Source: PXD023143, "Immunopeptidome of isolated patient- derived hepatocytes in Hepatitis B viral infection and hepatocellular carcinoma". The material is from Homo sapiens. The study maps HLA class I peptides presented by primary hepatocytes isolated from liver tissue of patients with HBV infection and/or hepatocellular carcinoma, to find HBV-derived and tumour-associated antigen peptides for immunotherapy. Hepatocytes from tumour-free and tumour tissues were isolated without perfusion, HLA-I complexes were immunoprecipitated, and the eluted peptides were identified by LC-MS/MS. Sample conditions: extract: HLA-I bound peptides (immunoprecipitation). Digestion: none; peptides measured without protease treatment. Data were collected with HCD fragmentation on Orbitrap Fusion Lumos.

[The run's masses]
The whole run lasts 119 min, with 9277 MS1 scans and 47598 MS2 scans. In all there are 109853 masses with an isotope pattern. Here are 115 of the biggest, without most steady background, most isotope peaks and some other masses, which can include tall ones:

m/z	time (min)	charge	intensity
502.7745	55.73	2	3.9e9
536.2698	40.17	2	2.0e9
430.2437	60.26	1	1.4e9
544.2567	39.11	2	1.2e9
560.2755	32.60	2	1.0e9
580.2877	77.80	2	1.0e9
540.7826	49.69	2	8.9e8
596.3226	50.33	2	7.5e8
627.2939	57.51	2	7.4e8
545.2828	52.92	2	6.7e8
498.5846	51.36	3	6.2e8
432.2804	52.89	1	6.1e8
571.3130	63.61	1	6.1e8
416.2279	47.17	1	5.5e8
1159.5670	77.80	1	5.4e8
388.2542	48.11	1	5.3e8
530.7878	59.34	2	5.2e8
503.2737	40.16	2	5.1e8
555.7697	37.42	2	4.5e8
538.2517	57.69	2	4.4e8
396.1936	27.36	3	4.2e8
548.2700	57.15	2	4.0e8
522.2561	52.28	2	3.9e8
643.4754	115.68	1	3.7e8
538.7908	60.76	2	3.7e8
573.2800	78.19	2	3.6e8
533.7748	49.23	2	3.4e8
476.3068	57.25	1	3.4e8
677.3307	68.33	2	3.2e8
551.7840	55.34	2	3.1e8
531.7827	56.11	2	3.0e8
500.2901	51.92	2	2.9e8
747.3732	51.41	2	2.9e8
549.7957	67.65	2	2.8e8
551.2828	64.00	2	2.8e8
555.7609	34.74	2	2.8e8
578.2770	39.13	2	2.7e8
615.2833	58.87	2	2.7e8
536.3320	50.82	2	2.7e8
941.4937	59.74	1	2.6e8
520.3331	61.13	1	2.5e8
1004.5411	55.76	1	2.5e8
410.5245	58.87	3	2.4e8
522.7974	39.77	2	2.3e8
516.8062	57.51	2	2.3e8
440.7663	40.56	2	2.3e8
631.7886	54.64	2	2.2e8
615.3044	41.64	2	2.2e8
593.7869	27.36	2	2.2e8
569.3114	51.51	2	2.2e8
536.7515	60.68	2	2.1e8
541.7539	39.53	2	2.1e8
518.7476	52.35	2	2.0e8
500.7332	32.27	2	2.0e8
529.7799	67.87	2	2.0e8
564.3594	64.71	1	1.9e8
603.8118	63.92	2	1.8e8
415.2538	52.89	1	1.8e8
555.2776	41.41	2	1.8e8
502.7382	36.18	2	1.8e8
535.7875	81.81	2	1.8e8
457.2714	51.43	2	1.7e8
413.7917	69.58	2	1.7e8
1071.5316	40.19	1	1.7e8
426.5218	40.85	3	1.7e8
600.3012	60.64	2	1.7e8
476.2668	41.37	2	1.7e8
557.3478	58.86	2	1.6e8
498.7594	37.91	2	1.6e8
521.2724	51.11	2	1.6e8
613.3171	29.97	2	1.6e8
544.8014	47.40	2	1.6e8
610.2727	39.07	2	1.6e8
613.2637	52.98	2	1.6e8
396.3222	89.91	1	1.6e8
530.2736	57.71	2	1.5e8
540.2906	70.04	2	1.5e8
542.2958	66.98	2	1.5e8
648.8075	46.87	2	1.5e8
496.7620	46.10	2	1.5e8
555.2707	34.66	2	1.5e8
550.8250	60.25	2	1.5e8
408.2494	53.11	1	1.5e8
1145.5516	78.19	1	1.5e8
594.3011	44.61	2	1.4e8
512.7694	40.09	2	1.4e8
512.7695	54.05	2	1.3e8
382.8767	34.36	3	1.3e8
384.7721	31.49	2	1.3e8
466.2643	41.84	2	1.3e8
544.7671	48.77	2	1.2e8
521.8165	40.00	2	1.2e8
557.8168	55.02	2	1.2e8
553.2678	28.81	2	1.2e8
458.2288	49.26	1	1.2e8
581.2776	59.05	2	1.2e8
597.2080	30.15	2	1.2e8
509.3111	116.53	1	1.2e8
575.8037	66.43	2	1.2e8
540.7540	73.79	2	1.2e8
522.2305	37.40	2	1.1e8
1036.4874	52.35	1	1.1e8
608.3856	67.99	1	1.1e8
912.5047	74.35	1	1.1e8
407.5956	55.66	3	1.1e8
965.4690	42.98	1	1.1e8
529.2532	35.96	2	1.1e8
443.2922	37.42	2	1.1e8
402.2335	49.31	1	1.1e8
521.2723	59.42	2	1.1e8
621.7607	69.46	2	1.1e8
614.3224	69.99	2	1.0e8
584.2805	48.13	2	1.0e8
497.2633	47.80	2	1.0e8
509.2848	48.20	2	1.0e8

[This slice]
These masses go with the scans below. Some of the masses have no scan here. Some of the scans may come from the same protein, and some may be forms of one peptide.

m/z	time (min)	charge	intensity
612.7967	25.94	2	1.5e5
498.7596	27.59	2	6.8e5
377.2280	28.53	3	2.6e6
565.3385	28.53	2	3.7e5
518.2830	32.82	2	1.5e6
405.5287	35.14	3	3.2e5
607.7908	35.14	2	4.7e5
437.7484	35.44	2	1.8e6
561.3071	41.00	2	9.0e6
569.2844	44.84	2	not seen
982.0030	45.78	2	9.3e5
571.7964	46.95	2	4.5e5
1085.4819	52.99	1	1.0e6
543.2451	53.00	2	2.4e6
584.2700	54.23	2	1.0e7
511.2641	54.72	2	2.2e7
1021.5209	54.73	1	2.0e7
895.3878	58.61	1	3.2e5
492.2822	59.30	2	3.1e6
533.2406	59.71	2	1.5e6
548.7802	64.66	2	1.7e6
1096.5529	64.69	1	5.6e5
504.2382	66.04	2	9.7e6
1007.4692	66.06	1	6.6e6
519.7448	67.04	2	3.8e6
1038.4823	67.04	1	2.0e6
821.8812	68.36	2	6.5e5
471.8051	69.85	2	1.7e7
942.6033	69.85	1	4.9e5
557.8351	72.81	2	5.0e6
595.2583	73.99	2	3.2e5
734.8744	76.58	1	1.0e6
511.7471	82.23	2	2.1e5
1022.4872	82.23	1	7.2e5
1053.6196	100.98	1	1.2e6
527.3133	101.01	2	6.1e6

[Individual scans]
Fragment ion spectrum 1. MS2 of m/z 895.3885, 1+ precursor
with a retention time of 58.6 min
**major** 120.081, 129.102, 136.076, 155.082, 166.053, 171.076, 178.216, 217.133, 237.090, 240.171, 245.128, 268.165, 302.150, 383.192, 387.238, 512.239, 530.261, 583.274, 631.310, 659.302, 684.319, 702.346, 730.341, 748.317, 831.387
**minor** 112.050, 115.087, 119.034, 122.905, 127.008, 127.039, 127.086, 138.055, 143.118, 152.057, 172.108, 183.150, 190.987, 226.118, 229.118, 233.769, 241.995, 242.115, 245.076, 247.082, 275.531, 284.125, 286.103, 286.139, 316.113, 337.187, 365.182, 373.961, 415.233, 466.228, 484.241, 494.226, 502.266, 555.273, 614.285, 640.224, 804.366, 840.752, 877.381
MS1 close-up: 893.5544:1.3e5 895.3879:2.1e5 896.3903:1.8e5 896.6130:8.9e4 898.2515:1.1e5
Assignments: 120.08 Imm-F, 166.05 y1, 217.13 a2, 237.09 y2, 245.13 b2, 268.17 internal-PGI, 286.14 internal-GID, 302.15 b3, 316.11 internal-DEA, 383.19 internal-PGID, 387.24 a4, 415.23 b4, 502.27 a5, 512.24 internal-PGIDE, 530.26 b5, 583.27 internal-PGIDEA, 631.31 a6, 659.30 b6, 684.32 y7-CH4SO, 702.35 a7, 730.34 b7, 748.32 y7, 831.39 p-CH4SO, 877.38 p-H2O
Call: FPGIDEAM(ox) - confident
Source protein: ATPase GET3 (GET3, O43681)

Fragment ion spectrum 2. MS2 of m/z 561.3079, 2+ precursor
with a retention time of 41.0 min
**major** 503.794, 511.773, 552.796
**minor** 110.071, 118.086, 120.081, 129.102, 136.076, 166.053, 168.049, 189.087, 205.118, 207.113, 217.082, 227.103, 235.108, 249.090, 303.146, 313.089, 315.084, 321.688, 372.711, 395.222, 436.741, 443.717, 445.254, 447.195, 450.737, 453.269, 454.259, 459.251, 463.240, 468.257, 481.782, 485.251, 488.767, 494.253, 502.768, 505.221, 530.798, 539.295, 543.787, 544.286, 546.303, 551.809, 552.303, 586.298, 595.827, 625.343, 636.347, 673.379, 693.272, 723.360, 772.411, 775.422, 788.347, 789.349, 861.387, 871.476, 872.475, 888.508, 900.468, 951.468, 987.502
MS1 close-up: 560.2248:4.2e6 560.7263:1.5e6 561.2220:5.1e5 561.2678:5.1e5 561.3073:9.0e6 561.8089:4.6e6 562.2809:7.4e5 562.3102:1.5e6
Assignments: 118.09 y1, 120.08 Imm-F, 189.09 a2, 205.12 y2, 217.08 b2, 321.69 b5++, 395.22 b6++, 450.74 b7-NH3++, 453.27 y7++, 459.25 b7++, 468.26 b4-H2O, 494.25 b8-NH3++, 502.77 b8++, 503.79 y8++, 552.30 p-H2O++, 552.80 p-NH3++, 625.34 b5-NH3, 636.35 y5, 772.41 b6-NH3, 775.42 y6-NH3, 888.51 y7-NH3, 900.47 b7-NH3, 987.50 b8-NH3
Call: DTIRRFQSV - confident
Source protein: Clathrin heavy chain 1 (CLTC, Q00610)

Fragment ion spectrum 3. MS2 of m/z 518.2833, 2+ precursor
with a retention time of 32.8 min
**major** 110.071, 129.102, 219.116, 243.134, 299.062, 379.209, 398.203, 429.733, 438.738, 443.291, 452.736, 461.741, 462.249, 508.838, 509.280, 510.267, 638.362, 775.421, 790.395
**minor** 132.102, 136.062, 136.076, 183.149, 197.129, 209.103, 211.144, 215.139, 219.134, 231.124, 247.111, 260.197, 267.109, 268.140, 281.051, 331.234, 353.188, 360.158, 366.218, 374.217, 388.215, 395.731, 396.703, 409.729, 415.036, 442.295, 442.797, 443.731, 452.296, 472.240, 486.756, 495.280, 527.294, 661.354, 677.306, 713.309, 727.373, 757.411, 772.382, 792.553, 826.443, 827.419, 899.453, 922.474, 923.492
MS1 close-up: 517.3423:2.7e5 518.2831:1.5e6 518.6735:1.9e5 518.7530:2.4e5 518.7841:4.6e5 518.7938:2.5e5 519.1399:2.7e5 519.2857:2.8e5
Assignments: 110.07 Imm-H, 132.10 y1, 243.13 y2-H2O, 268.14 b2, 379.21 b6-H2O++, 388.22 b6++, 398.20 y3, 443.73 b7-H2O++, 452.74 b7++, 509.28 p-H2O++, 510.27 b4, 638.36 b5, 757.41 b6-H2O, 775.42 b6
Call: (pyro)-QRLEKHEL - leaning
Source protein: Clathrin heavy chain 1 (CLTC, Q00610), if the peptide is right

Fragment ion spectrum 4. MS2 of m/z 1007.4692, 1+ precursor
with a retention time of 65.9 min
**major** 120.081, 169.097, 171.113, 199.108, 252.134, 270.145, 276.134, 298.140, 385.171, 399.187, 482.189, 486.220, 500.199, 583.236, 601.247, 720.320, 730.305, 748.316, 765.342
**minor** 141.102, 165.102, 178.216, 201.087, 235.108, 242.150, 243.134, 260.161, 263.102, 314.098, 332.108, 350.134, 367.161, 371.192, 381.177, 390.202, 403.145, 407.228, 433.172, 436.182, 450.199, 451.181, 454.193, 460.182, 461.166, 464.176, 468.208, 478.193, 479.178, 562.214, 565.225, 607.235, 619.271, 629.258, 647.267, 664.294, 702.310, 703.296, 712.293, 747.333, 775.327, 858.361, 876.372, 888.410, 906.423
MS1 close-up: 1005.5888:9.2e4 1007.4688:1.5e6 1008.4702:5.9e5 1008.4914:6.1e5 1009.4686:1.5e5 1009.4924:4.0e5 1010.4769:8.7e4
Assignments: 120.08 Imm-F, 141.10 internal-PA-CO, 169.10 internal-PA, 171.11 a2, 199.11 b2, 201.09 internal-AE, 235.11 internal-DF-CO, 242.15 a3, 260.16 y2, 263.10 internal-DF, 270.15 b3, 276.13 internal-FQ, 298.14 internal-PAE, 314.10 internal-ESD-H2O, 332.11 internal-ESD, 350.13 internal-SDF, 371.19 a4, 381.18 b4-H2O, 385.17 internal-PAES, 399.19 b4, 403.15 internal-AESD, 407.23 y3, 468.21 b5-H2O, 478.19 internal-SDFQ, 479.18 internal-ESDF, 486.22 b5, 500.20 internal-PAESD, 583.24 b6-H2O, 601.25 b6, 647.27 internal-PAESDF, 720.32 y6-H2O, 730.31 b7-H2O, 748.32 b7, 858.36 b8-H2O, 876.37 b8, 888.41 y8-H2O, 906.42 y8
Call: TPAESDFQL - confident
Source protein: FERM, ARHGEF and pleckstrin domain-containing protein 1 (FARP1, Q9Y4F1)

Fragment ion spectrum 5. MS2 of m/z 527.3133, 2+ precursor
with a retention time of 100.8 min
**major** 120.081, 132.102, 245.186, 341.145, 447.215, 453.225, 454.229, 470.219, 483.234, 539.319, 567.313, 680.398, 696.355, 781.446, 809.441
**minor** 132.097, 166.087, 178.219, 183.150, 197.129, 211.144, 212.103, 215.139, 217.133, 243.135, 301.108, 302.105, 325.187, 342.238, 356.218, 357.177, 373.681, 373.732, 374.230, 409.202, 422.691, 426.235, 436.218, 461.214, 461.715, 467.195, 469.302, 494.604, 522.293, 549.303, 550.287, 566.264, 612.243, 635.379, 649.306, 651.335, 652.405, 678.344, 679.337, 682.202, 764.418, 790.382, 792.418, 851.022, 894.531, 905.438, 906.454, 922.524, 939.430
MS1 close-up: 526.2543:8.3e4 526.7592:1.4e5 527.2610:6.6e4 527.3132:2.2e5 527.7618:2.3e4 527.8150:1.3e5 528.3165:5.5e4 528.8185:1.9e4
Assignments: 132.10 y1, 183.15 a2, 211.14 b2, 212.10 internal-PN, 215.14 internal-EL-CO, 243.14 internal-EL, 245.19 y2, 325.19 b3, 341.15 internal-PNE, 356.22 y3-H2O, 357.18 internal-NEL, 374.23 y3, 426.24 a4, 436.22 b4-H2O, 454.23 b4, 469.30 y4-H2O, 539.32 a5, 549.30 b5-H2O, 550.29 b5-NH3, 567.31 b5, 652.41 a6, 680.40 b6, 696.36 internal-PNELIE, 781.45 a7, 792.42 b7-NH3, 809.44 b7, 894.53 a8, 922.52 b8
Call: LPNELIELL - confident
Source protein: Clathrin heavy chain 1 (CLTC, Q00610) (or a close relative)

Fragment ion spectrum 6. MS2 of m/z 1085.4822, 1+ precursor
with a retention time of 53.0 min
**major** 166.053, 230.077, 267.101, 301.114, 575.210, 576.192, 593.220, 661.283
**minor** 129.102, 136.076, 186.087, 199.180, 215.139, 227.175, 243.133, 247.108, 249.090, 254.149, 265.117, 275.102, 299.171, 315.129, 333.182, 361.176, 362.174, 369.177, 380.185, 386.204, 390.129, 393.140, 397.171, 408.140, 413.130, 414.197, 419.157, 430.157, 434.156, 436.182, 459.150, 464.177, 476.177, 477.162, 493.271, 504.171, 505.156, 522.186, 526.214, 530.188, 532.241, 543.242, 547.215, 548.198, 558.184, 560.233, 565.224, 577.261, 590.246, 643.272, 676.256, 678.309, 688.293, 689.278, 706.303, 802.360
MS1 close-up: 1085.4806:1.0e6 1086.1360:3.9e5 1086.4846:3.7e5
Assignments: 136.08 Imm-Y, 166.05 y1, 186.09 internal-NA, 199.18 internal-II-CO, 215.14 internal-IT, 227.18 internal-II, 230.08 internal-DN, 249.09 y2-H2O, 265.12 a2, 267.10 y2, 299.17 internal-NAI, 301.11 internal-DNA, 362.17 y3-H2O, 380.19 y3, 393.14 internal-YDN, 408.14 b3, 414.20 internal-DNAI, 464.18 internal-YDNA, 493.27 y4, 504.17 b4-H2O, 505.16 b4-NH3, 522.19 b4, 565.22 a5, 575.21 b5-H2O, 576.19 b5-NH3, 593.22 b5, 678.31 a6, 688.29 b6-H2O, 689.28 b6-NH3, 706.30 b6, 802.36 b7-NH3
Call: EYDNAIITM(ox) - confident
Source protein: Clathrin heavy chain 1 (CLTC, Q00610)

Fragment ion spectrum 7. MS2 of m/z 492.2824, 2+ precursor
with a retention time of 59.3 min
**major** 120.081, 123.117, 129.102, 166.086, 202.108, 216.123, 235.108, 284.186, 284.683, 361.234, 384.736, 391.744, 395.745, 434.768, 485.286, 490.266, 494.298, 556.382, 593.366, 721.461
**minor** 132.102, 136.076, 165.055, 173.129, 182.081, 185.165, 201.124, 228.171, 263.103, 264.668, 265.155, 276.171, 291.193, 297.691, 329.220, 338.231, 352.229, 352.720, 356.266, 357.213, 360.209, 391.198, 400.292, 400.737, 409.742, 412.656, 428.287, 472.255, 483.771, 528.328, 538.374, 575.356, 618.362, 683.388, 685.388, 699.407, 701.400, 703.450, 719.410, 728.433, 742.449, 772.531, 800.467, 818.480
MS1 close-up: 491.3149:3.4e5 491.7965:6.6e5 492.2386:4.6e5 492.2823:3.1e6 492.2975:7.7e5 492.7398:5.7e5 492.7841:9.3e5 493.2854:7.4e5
Assignments: 120.08 Imm-F, 166.09 y1, 173.13 internal-TV-CO, 201.12 internal-TV, 228.17 internal-KV, 235.11 a2, 263.10 b2, 265.16 y2, 276.17 internal-FK, 329.22 internal-VKT, 352.23 y6-H2O++, 352.72 y6-NH3++, 356.27 internal-KVK, 360.21 b6++, 361.23 y6++, 391.20 b3, 400.74 b7-H2O++, 409.74 b7++, 428.29 internal-VKTV, 434.77 y7++, 472.26 b4-H2O, 483.77 p-NH3++, 490.27 b4, 494.30 y4, 575.36 y5-H2O, 593.37 y5, 618.36 b5, 701.40 b6-H2O, 703.45 y6-H2O, 719.41 b6, 721.46 y6, 800.47 b7-H2O, 818.48 b7
Call: DFKVKTVF - confident
Source protein: Ras-related protein Rab-3C (RAB3C, Q96E17)

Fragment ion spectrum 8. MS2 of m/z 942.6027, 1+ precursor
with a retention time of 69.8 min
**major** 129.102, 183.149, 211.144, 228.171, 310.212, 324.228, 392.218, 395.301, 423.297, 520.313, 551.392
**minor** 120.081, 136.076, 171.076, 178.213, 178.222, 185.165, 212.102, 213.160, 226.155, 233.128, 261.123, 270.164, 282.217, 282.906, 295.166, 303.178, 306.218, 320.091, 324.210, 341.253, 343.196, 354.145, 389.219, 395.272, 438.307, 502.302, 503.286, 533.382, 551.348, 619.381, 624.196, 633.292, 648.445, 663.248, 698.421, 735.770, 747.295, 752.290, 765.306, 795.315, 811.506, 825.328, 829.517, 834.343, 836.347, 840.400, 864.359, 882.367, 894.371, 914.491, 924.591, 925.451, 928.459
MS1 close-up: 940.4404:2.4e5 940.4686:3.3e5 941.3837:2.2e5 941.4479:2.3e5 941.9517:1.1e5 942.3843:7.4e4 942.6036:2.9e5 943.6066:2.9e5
Assignments: 136.08 Imm-Y, 183.15 a2, 185.17 internal-LV-CO, 211.14 b2, 213.16 internal-LV, 226.16 internal-KP, 228.17 internal-VK, 233.13 internal-PY-CO, 261.12 internal-PY, 295.17 y2, 310.21 internal-PLV, 324.23 b3, 341.25 internal-LVK, 389.22 internal-KPY, 392.22 y3, 395.30 a4, 423.30 b4, 438.31 internal-PLVK, 502.30 y4-H2O, 503.29 y4-NH3, 520.31 y4, 533.38 b5-H2O, 551.39 b5, 619.38 y5, 648.45 b6, 698.42 internal-PLVKPY, 811.51 b7, 829.52 y7, 924.59 p-H2O
Call: LPLVKPYL - confident
Source protein: Clathrin heavy chain 1 (CLTC, Q00610) (or a close relative)

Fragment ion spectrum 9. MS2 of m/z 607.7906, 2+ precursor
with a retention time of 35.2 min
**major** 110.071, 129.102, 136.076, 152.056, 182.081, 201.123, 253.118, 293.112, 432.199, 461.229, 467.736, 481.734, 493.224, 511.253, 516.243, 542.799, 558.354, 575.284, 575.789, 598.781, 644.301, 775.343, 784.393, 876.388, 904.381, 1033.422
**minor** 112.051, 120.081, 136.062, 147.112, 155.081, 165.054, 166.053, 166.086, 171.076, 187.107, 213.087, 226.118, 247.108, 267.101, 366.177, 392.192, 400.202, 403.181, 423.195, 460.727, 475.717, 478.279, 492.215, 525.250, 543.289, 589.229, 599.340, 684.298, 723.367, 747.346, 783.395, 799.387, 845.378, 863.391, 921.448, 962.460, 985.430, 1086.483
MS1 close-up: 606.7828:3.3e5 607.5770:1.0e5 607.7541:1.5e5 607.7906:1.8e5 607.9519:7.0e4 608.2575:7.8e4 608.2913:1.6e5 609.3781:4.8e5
Assignments: 120.08 Imm-F, 166.09 y1, 253.12 y2, 366.18 b7-NH3++, 423.20 b8-H2O++, 432.20 b8++, 481.73 b9++, 492.22 b4, 516.24 b10-H2O++, 525.25 b10++, 575.79 p-CH4SO++, 598.78 p-H2O++, 723.37 y7, 845.38 b8-H2O, 863.39 b8, 962.46 b9, 985.43 y9, 1086.48 y10
Call: KTM(ox)DGKADVSF - confident
Source protein: UMP-CMP kinase (CMPK1, P30085)

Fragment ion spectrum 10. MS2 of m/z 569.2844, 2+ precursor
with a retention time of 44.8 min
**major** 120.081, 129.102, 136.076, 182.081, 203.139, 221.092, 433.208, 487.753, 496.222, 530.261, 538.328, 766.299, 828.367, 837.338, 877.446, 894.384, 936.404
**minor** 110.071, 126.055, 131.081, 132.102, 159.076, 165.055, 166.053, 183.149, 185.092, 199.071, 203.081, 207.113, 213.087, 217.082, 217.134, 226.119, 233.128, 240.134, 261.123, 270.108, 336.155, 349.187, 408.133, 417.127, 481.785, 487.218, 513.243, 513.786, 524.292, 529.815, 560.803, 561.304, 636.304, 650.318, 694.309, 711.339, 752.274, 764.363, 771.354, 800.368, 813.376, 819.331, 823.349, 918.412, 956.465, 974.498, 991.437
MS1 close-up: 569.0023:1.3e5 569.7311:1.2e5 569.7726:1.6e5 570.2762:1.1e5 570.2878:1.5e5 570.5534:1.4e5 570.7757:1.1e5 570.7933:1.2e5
Assignments: 132.10 y1, 136.08 Imm-Y, 233.13 a2, 261.12 b2, 487.75 y8++, 636.30 y5, 764.36 y6, 877.45 y7, 974.50 y8
Call: YPIQNM(ox)DKL - confident
Source protein: Lebercilin (LCA5, Q86VQ0)

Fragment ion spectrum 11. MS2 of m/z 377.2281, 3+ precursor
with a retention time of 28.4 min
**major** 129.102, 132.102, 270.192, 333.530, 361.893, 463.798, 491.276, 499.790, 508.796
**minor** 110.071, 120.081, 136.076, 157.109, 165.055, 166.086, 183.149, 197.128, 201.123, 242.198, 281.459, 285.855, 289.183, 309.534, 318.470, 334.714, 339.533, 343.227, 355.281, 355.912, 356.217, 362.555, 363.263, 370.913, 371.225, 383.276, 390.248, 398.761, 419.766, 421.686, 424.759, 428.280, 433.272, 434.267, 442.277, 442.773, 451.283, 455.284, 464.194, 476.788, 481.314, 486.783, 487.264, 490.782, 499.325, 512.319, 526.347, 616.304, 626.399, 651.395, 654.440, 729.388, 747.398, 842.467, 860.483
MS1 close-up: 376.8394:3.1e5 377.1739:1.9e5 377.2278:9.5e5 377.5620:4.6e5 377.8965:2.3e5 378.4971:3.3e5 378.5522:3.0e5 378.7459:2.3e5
Assignments: 132.10 y1, 242.20 a2, 270.19 b2, 334.71 b5++, 355.28 a3, 356.22 internal-LIE, 371.23 p-H2O+++, 383.28 b3, 390.25 b6-NH3++, 398.76 b6++, 433.27 b7-H2O++, 442.28 b7++, 487.26 internal-RKSD, 490.78 b8-H2O++, 491.28 b8-NH3++, 499.79 b8++, 512.32 b4, 651.40 b5-NH3, 729.39 y6-H2O, 747.40 y6, 842.47 y7-H2O, 860.48 y7
Call: RLIERKSDL - confident
Source protein: Cell cycle control protein 50A (TMEM30A, Q9NV96)

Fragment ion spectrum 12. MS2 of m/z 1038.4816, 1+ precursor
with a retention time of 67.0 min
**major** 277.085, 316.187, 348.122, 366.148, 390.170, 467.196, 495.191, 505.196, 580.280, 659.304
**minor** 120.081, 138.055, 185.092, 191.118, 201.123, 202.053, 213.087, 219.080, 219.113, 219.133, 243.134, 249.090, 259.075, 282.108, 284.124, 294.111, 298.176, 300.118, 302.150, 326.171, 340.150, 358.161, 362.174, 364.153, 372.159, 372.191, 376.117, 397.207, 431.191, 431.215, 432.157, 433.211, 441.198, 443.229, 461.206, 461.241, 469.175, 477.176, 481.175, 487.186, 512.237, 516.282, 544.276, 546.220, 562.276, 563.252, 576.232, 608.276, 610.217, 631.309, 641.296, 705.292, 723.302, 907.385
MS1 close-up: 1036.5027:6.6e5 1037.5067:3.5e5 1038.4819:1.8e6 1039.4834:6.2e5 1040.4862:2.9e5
Assignments: 120.08 Imm-F, 191.12 a2, 201.12 y2-H2O, 219.11 b2, 219.13 y2, 282.11 internal-DPS-H2O, 298.18 y3-H2O, 300.12 internal-DPS, 302.15 b3-CH4SO, 316.19 y3, 326.17 internal-IDP, 340.15 internal-EID-H2O, 348.12 internal-AM(ox)E, 358.16 internal-EID, 366.15 b3, 372.16 internal-M(ox)EI-H2O, 390.17 internal-M(ox)EI, 431.19 b4-CH4SO, 431.22 y4, 461.21 internal-AM(ox)EI, 467.20 a4, 477.18 b4-H2O, 495.19 b4, 505.20 internal-M(ox)EID, 544.28 b5-CH4SO, 580.28 a5, 608.28 b5, 659.30 b6-CH4SO, 705.29 b6-H2O, 723.30 b6, 907.39 b8
Call: FAM(ox)EIDPSL - confident
Source protein: ATPase GET3 (GET3, O43681)

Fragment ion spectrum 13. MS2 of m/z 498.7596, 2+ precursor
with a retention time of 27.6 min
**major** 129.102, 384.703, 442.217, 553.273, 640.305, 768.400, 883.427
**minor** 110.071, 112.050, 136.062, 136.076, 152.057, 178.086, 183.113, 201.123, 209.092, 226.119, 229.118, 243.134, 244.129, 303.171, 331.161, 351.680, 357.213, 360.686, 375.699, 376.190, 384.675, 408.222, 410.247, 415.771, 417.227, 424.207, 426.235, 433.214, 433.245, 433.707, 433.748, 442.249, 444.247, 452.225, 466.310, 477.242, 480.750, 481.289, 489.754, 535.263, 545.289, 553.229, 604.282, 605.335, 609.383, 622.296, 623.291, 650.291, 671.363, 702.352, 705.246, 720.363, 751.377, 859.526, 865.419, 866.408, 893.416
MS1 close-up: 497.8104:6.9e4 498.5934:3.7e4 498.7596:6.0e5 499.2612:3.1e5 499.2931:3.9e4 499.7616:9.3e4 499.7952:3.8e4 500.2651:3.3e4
Assignments: 136.08 Imm-Y, 201.12 a2, 229.12 b2, 244.13 internal-DK, 331.16 internal-DKS, 357.21 b3, 375.70 y6-H2O++, 376.19 y6-NH3++, 384.70 y6++, 408.22 b7++, 426.24 b4-H2O, 433.21 y7-H2O++, 433.71 y7-NH3++, 442.22 y7++, 444.25 b4, 452.23 y3, 489.75 p-H2O++, 535.26 y4-H2O, 545.29 b5, 553.27 y4, 622.30 y5-H2O, 640.31 y5, 751.38 y6-NH3, 768.40 y6, 865.42 y7-H2O, 866.41 y7-NH3, 883.43 y7
Call: IDKSTNRY - confident
Source protein: Caspase recruitment domain-containing protein 8 (CARD8, Q9Y2G2)

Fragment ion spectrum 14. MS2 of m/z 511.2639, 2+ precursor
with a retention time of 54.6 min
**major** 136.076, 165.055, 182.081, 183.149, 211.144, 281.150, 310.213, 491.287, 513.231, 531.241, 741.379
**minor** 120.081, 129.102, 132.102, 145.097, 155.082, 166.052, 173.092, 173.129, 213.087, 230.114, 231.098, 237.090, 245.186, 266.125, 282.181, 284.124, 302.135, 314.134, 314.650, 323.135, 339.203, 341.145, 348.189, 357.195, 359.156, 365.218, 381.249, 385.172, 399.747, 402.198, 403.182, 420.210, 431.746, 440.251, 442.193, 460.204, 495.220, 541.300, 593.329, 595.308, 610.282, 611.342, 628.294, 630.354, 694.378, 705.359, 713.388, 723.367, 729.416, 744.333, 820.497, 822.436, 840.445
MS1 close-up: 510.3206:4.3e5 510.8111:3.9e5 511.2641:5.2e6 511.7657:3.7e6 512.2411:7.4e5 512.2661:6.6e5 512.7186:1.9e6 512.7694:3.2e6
Assignments: 136.08 Imm-Y, 145.10 a2, 155.08 b2-H2O, 173.09 b2, 182.08 y1, 183.15 internal-PI-CO, 211.14 internal-PI, 213.09 internal-TE-H2O, 230.11 internal-TQ, 231.10 internal-TE, 281.15 y2, 284.12 b3-H2O, 302.14 b3, 310.21 internal-PIV, 339.20 internal-QPI, 341.15 internal-ETQ-H2O, 359.16 internal-ETQ, 385.17 b4-H2O, 403.18 b4, 440.25 internal-TQPI, 460.20 internal-TETQ, 491.29 y4, 513.23 b5-H2O, 531.24 b5, 610.28 b6-H2O, 628.29 b6, 713.39 a7, 723.37 b7-H2O, 741.38 b7, 822.44 b8-H2O, 840.45 b8
Call: ATETQPIVY - confident
Source protein: Clathrin heavy chain 1 (CLTC, Q00610)

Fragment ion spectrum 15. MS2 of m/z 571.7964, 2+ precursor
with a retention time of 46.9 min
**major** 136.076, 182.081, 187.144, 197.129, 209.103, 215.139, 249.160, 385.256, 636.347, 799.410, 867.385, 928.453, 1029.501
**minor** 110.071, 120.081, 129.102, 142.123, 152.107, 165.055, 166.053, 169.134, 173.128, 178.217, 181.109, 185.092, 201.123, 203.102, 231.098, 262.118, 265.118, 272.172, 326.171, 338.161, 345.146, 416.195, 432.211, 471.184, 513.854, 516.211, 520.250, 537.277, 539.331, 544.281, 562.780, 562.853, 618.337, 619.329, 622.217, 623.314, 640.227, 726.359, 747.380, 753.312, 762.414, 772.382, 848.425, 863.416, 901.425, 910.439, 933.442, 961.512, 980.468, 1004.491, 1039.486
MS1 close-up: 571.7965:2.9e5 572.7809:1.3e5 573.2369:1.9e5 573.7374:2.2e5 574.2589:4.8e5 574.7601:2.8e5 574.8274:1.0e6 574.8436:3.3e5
Assignments: 136.08 Imm-Y, 182.08 y1, 187.14 a2, 197.13 b2-H2O, 203.10 internal-TE-CO, 215.14 b2, 231.10 internal-TE, 326.17 b3-H2O, 520.25 y4-NH3, 537.28 y4, 636.35 y5, 762.41 b6, 799.41 y6, 910.44 y7-H2O, 928.45 y7, 961.51 b8, 1029.50 y8
Call: LTEYVRAQY - confident
Source protein: Nuclear receptor subfamily 2 group F member 6 (NR2F6, P10588)
Likely co-fragmented peptide: HAFQLEHIM(ox) [z=2] - 166.05 y1, 209.10 b2, 416.20 y3, 726.36 b6, 863.42 b7, 1004.49 y8

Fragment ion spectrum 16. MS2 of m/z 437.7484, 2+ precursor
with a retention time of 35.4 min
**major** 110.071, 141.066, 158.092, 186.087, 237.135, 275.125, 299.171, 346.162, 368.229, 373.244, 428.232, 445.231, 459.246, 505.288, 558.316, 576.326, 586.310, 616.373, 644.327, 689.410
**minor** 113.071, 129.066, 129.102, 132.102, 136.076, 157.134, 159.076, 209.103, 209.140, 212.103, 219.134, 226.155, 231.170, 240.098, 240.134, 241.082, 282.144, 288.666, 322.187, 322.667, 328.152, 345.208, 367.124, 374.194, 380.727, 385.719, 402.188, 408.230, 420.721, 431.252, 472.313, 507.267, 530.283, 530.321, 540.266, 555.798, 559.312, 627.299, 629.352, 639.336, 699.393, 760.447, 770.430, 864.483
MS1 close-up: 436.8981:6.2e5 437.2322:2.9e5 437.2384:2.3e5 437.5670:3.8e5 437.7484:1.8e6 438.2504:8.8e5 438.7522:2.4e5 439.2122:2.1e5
Assignments: 110.07 Imm-H, 132.10 y1, 158.09 a2, 186.09 b2, 209.10 internal-AH, 209.14 internal-HV-CO, 231.17 y2, 237.14 internal-HV, 275.13 internal-HH, 282.14 b3-NH3, 288.67 y5++, 299.17 b3, 322.19 internal-LAH, 322.67 b6++, 345.21 y6++, 346.16 internal-AHH, 368.23 y3, 374.19 internal-HHV, 380.73 y7++, 445.23 internal-AHHV, 459.25 internal-LAHH, 505.29 y4, 507.27 b5, 576.33 y5, 627.30 b6-NH3, 644.33 b6, 689.41 y6, 760.45 y7
Call: NALAHHVL - confident
Source protein: Mitochondrial enolase superfamily member 1 (ENOSF1, Q7L5Y1)

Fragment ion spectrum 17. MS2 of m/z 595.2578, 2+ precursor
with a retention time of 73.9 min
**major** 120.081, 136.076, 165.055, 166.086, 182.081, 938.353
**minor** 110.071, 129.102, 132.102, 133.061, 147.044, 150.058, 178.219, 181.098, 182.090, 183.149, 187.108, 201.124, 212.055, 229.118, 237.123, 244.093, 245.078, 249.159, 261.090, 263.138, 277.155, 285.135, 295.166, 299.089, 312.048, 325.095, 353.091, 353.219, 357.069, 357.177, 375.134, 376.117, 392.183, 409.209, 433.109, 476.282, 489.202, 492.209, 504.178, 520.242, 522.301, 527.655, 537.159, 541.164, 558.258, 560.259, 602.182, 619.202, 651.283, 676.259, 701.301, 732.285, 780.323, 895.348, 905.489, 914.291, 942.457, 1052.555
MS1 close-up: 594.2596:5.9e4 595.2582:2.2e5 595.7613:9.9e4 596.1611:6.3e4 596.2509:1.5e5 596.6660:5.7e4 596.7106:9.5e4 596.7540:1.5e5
Assignments: 136.08 Imm-Y, 182.08 y1, 249.16 a2, 277.16 b2, 295.17 y2, 357.18 internal-LDQ, 375.13 internal-DQM, 376.12 internal-MED, 392.18 b3, 489.20 internal-MEDL, 504.18 internal-DQME, 520.24 b4, 651.28 b5, 780.32 b6, 895.35 b7
Call: YLDQMEDLY - confident
Source protein: ATPase GET3 (GET3, O43681)

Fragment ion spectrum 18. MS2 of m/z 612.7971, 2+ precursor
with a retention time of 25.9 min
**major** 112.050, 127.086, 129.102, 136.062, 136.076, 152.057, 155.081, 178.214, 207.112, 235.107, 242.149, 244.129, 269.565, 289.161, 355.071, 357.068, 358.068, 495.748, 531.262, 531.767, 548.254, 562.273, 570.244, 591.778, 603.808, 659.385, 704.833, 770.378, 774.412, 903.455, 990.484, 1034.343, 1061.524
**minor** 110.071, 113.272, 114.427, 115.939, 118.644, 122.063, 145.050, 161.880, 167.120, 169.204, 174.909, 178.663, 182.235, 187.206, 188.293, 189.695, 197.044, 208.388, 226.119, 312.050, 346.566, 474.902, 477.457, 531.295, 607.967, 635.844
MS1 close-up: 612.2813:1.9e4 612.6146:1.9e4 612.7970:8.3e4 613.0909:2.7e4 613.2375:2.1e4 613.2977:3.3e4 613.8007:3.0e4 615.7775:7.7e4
Assignments: 136.08 Imm-Y, 207.11 a2, 235.11 b2, 289.16 y2, 495.75 y8++, 531.26 y9++, 531.30 y4, 659.39 y5, 774.41 y6, 903.46 y7, 990.48 y8, 1061.52 y9
Call: YASEDKLENR - confident
Source protein: Betaine--homocysteine S-methyltransferase 1 (BHMT, Q93088)

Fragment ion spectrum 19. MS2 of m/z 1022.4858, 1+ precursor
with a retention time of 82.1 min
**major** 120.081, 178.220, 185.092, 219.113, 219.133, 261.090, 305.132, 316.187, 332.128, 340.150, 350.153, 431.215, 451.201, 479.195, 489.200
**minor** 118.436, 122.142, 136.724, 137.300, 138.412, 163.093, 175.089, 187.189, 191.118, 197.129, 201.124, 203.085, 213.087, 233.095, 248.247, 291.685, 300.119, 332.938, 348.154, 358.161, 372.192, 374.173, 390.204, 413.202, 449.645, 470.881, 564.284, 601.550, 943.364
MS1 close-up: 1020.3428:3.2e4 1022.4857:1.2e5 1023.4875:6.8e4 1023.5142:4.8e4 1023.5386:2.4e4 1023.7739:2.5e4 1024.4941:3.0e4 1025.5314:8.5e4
Compared with scan 12, this peptide measures about 16.00 Da lighter. Recurring here: that scan's b2, y2, y3 and y4. Shifted by that mass: scan 12's b3 to 350.15, b4 to 479.20.
Assignments: 120.08 Imm-F, 191.12 a2, 201.12 y2-H2O, 219.11 b2, 219.13 y2, 300.12 internal-DPS, 316.19 y3, 332.13 internal-AME, 340.15 internal-EID-H2O, 350.15 b3, 358.16 internal-EID, 374.17 internal-MEI, 413.20 y4-H2O, 431.22 y4, 451.20 a4, 479.20 b4, 489.20 internal-MEID
Call: FAMEIDPSL - confident
Source protein: ATPase GET3 (GET3, O43681)

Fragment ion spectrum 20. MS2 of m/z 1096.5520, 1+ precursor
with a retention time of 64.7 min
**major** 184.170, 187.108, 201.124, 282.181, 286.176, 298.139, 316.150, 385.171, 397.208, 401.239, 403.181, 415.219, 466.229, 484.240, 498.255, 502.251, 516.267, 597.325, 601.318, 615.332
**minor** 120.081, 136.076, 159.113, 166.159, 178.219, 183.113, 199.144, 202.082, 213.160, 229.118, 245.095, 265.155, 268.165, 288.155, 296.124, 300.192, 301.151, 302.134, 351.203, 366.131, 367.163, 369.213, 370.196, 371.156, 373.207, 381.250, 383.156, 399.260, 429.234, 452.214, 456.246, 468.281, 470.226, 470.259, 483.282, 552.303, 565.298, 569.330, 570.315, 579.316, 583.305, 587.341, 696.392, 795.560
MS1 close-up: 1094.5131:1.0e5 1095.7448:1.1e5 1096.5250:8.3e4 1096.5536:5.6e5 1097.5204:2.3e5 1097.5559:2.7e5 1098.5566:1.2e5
Assignments: 136.08 Imm-Y, 201.12 b2, 268.17 internal-SVV-H2O, 282.18 internal-ISV-H2O, 286.18 internal-SVV, 288.16 a3, 296.12 y2, 300.19 internal-ISV, 301.15 internal-VSN, 316.15 b3, 373.21 internal-SVVS, 383.16 y3, 399.26 internal-ISVV, 401.24 a4, 403.18 internal-SDIS, 415.22 internal-DISV, 429.23 b4, 498.26 b5-H2O, 516.27 b5, 587.34 a6, 597.33 b6-H2O, 615.33 b6, 696.39 b7-H2O
Call: LSDISVVSNY - confident
Source protein: Interferon-induced protein 44 (IFI44, Q8TCB0)

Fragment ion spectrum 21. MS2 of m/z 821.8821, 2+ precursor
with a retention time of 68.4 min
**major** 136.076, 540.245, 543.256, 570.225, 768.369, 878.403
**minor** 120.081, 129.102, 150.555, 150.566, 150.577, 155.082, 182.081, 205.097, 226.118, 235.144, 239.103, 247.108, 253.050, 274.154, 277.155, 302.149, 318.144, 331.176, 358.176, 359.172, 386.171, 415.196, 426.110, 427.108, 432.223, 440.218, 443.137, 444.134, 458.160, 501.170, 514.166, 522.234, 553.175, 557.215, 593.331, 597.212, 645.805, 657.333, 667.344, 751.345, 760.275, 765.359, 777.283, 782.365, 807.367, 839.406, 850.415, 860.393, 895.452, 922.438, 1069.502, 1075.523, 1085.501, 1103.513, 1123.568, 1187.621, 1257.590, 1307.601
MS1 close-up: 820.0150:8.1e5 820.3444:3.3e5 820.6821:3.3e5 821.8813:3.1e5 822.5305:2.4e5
Assignments: 120.08 Imm-F, 136.08 Imm-Y, 182.08 y1, 239.10 y2, 247.11 b2-H2O, 302.15 internal-PGF, 318.14 b3-H2O, 358.18 internal-PPY, 359.17 internal-PGFG, 386.17 y3, 415.20 b4-H2O, 540.25 y5, 543.26 internal-PPYGQ, 765.36 y7, 860.39 b8-H2O, 878.40 b8, 1075.52 a10, 1085.50 b10-H2O, 1103.51 b10, 1257.59 b12, 1307.60 y12
Call: YTAPPYGQPQPGFGY - fairly confident
Source protein: Clathrin heavy chain 1 (CLTC, Q00610)

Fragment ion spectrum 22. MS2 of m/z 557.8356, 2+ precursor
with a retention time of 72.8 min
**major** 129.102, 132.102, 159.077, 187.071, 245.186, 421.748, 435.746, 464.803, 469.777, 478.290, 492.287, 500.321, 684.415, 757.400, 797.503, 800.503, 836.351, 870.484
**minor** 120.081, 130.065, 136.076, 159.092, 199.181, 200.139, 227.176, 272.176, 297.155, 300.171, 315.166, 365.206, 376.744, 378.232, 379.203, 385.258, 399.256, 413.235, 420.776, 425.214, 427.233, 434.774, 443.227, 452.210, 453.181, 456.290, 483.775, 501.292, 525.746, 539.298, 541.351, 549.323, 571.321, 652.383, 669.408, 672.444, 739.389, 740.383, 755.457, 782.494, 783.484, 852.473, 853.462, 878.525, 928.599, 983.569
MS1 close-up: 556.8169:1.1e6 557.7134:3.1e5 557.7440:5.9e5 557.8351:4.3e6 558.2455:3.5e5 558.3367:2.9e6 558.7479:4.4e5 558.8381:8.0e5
Assignments: 132.10 y1, 159.08 a2, 159.09 Imm-W, 187.07 b2, 200.14 internal-AK, 227.18 y2-H2O, 245.19 y2, 272.18 internal-WL-CO, 297.16 b3-H2O, 300.17 internal-WL, 315.17 b3, 379.20 b6++, 385.26 internal-KQK, 425.21 b4-H2O, 427.23 b7-NH3++, 435.75 b7++, 443.23 b4, 456.29 y7-NH3++, 464.80 y7++, 483.78 b8-NH3++, 492.29 b8++, 500.32 y8++, 541.35 internal-KWLL, 549.32 p-NH3++, 571.32 b5, 672.44 y5, 739.39 b6-H2O, 757.40 b6, 783.48 y6-NH3, 800.50 y6, 852.47 b7-H2O, 853.46 b7-NH3, 870.48 b7, 928.60 y7, 983.57 b8
Call: DAKQKWLLL - confident
Source protein: Clathrin heavy chain 1 (CLTC, Q00610)

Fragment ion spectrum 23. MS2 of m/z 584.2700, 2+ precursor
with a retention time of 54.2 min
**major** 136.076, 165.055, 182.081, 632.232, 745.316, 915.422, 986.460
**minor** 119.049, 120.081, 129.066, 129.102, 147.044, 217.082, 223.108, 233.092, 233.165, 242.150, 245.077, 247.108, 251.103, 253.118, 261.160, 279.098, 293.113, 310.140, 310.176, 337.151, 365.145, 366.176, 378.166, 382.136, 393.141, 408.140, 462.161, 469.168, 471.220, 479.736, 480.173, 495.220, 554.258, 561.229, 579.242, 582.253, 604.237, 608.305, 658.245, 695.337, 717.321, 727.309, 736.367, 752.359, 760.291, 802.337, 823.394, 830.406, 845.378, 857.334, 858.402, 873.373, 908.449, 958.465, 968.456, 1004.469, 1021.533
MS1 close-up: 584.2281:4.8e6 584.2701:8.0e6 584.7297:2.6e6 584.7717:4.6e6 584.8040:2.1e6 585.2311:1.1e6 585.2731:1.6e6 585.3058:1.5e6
Assignments: 129.07 internal-GA, 136.08 Imm-Y, 182.08 y1, 217.08 internal-SE, 223.11 a2, 233.09 b2-H2O, 242.15 internal-IGA, 245.08 internal-ED, 251.10 b2, 253.12 y2, 310.14 y3, 366.18 internal-DHI, 382.14 internal-EDH, 469.17 internal-SEDH, 495.22 internal-EDHI, 604.24 a5, 632.23 b5, 717.32 a6, 727.31 b6-H2O, 745.32 b6, 830.41 a7, 858.40 b7, 915.42 b8, 958.47 a9, 968.46 b9-H2O, 986.46 b9, 1004.47 y9
Call: YSEDHIIGAY - confident
Source protein: Interferon-induced protein 44 (IFI44, Q8TCB0)

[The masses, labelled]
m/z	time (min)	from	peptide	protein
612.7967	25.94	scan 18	YASEDKLENR	BHMT
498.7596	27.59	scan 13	IDKSTNRY	CARD8
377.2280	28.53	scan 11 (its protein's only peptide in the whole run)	RLIERKSDL	TMEM30A (rests on one peptide)
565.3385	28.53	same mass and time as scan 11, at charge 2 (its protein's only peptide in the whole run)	RLIERKSDL	TMEM30A (rests on one peptide)
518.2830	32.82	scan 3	(pyro)-QRLEKHEL (uncertain)	CLTC, if the peptide is right
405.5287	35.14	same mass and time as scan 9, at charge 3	KTM(ox)DGKADVSF	CMPK1
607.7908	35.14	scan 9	KTM(ox)DGKADVSF	CMPK1
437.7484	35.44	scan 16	NALAHHVL	ENOSF1
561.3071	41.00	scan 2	DTIRRFQSV	CLTC
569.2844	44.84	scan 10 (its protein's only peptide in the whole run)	YPIQNM(ox)DKL	LCA5 (rests on one peptide)
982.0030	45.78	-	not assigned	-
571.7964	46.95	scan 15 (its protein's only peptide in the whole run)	LTEYVRAQY	NR2F6 (rests on one peptide)
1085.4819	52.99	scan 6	EYDNAIITM(ox)	CLTC
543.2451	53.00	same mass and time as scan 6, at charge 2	EYDNAIITM(ox)	CLTC
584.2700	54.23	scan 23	YSEDHIIGAY	IFI44
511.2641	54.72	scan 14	ATETQPIVY	CLTC
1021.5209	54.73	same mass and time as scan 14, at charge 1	ATETQPIVY	CLTC
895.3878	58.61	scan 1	FPGIDEAM(ox)	GET3
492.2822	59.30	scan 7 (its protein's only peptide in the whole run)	DFKVKTVF	RAB3C (rests on one peptide)
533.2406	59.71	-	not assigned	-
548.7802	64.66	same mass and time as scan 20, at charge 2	LSDISVVSNY	IFI44
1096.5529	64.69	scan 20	LSDISVVSNY	IFI44
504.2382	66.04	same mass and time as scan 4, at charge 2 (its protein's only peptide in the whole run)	TPAESDFQL	FARP1 (rests on one peptide)
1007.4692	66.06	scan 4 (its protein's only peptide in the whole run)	TPAESDFQL	FARP1 (rests on one peptide)
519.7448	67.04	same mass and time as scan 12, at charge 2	FAM(ox)EIDPSL	GET3
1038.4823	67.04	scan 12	FAM(ox)EIDPSL	GET3
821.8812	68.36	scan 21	YTAPPYGQPQPGFGY	CLTC
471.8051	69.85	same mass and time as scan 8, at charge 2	LPLVKPYL	CLTC (or a close relative)
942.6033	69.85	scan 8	LPLVKPYL	CLTC (or a close relative)
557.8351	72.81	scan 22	DAKQKWLLL	CLTC
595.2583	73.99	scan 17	YLDQMEDLY	GET3
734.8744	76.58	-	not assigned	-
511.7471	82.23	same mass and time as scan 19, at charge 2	FAMEIDPSL	GET3
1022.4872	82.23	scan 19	FAMEIDPSL	GET3
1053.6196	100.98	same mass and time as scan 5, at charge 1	LPNELIELL	CLTC (or a close relative)
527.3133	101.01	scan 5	LPNELIELL	CLTC (or a close relative)

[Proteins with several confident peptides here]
- Scans 1, 12, 17 and 19: 3 peptides of ATPase GET3 (GET3, O43681). These scans cover residues 101-109, 139-146 and 302-310 of its 348 residues.
- Scans 2, 5, 6, 8, 14, 21 and 22: 7 peptides of Clathrin heavy chain 1 (CLTC, Q00610). These scans cover residues 159-167, 396-404, 1000-1008, 1370-1378, 1445-1452, 1626-1634 and 1659-1673 of its 1675 residues. 2 of the peptides could also come from a close relative. Scan 3 may belong here too.
- Scans 20 and 23: 2 peptides of Interferon-induced protein 44 (IFI44, Q8TCB0). These scans cover residues 55-64 and 383-392 of its 444 residues.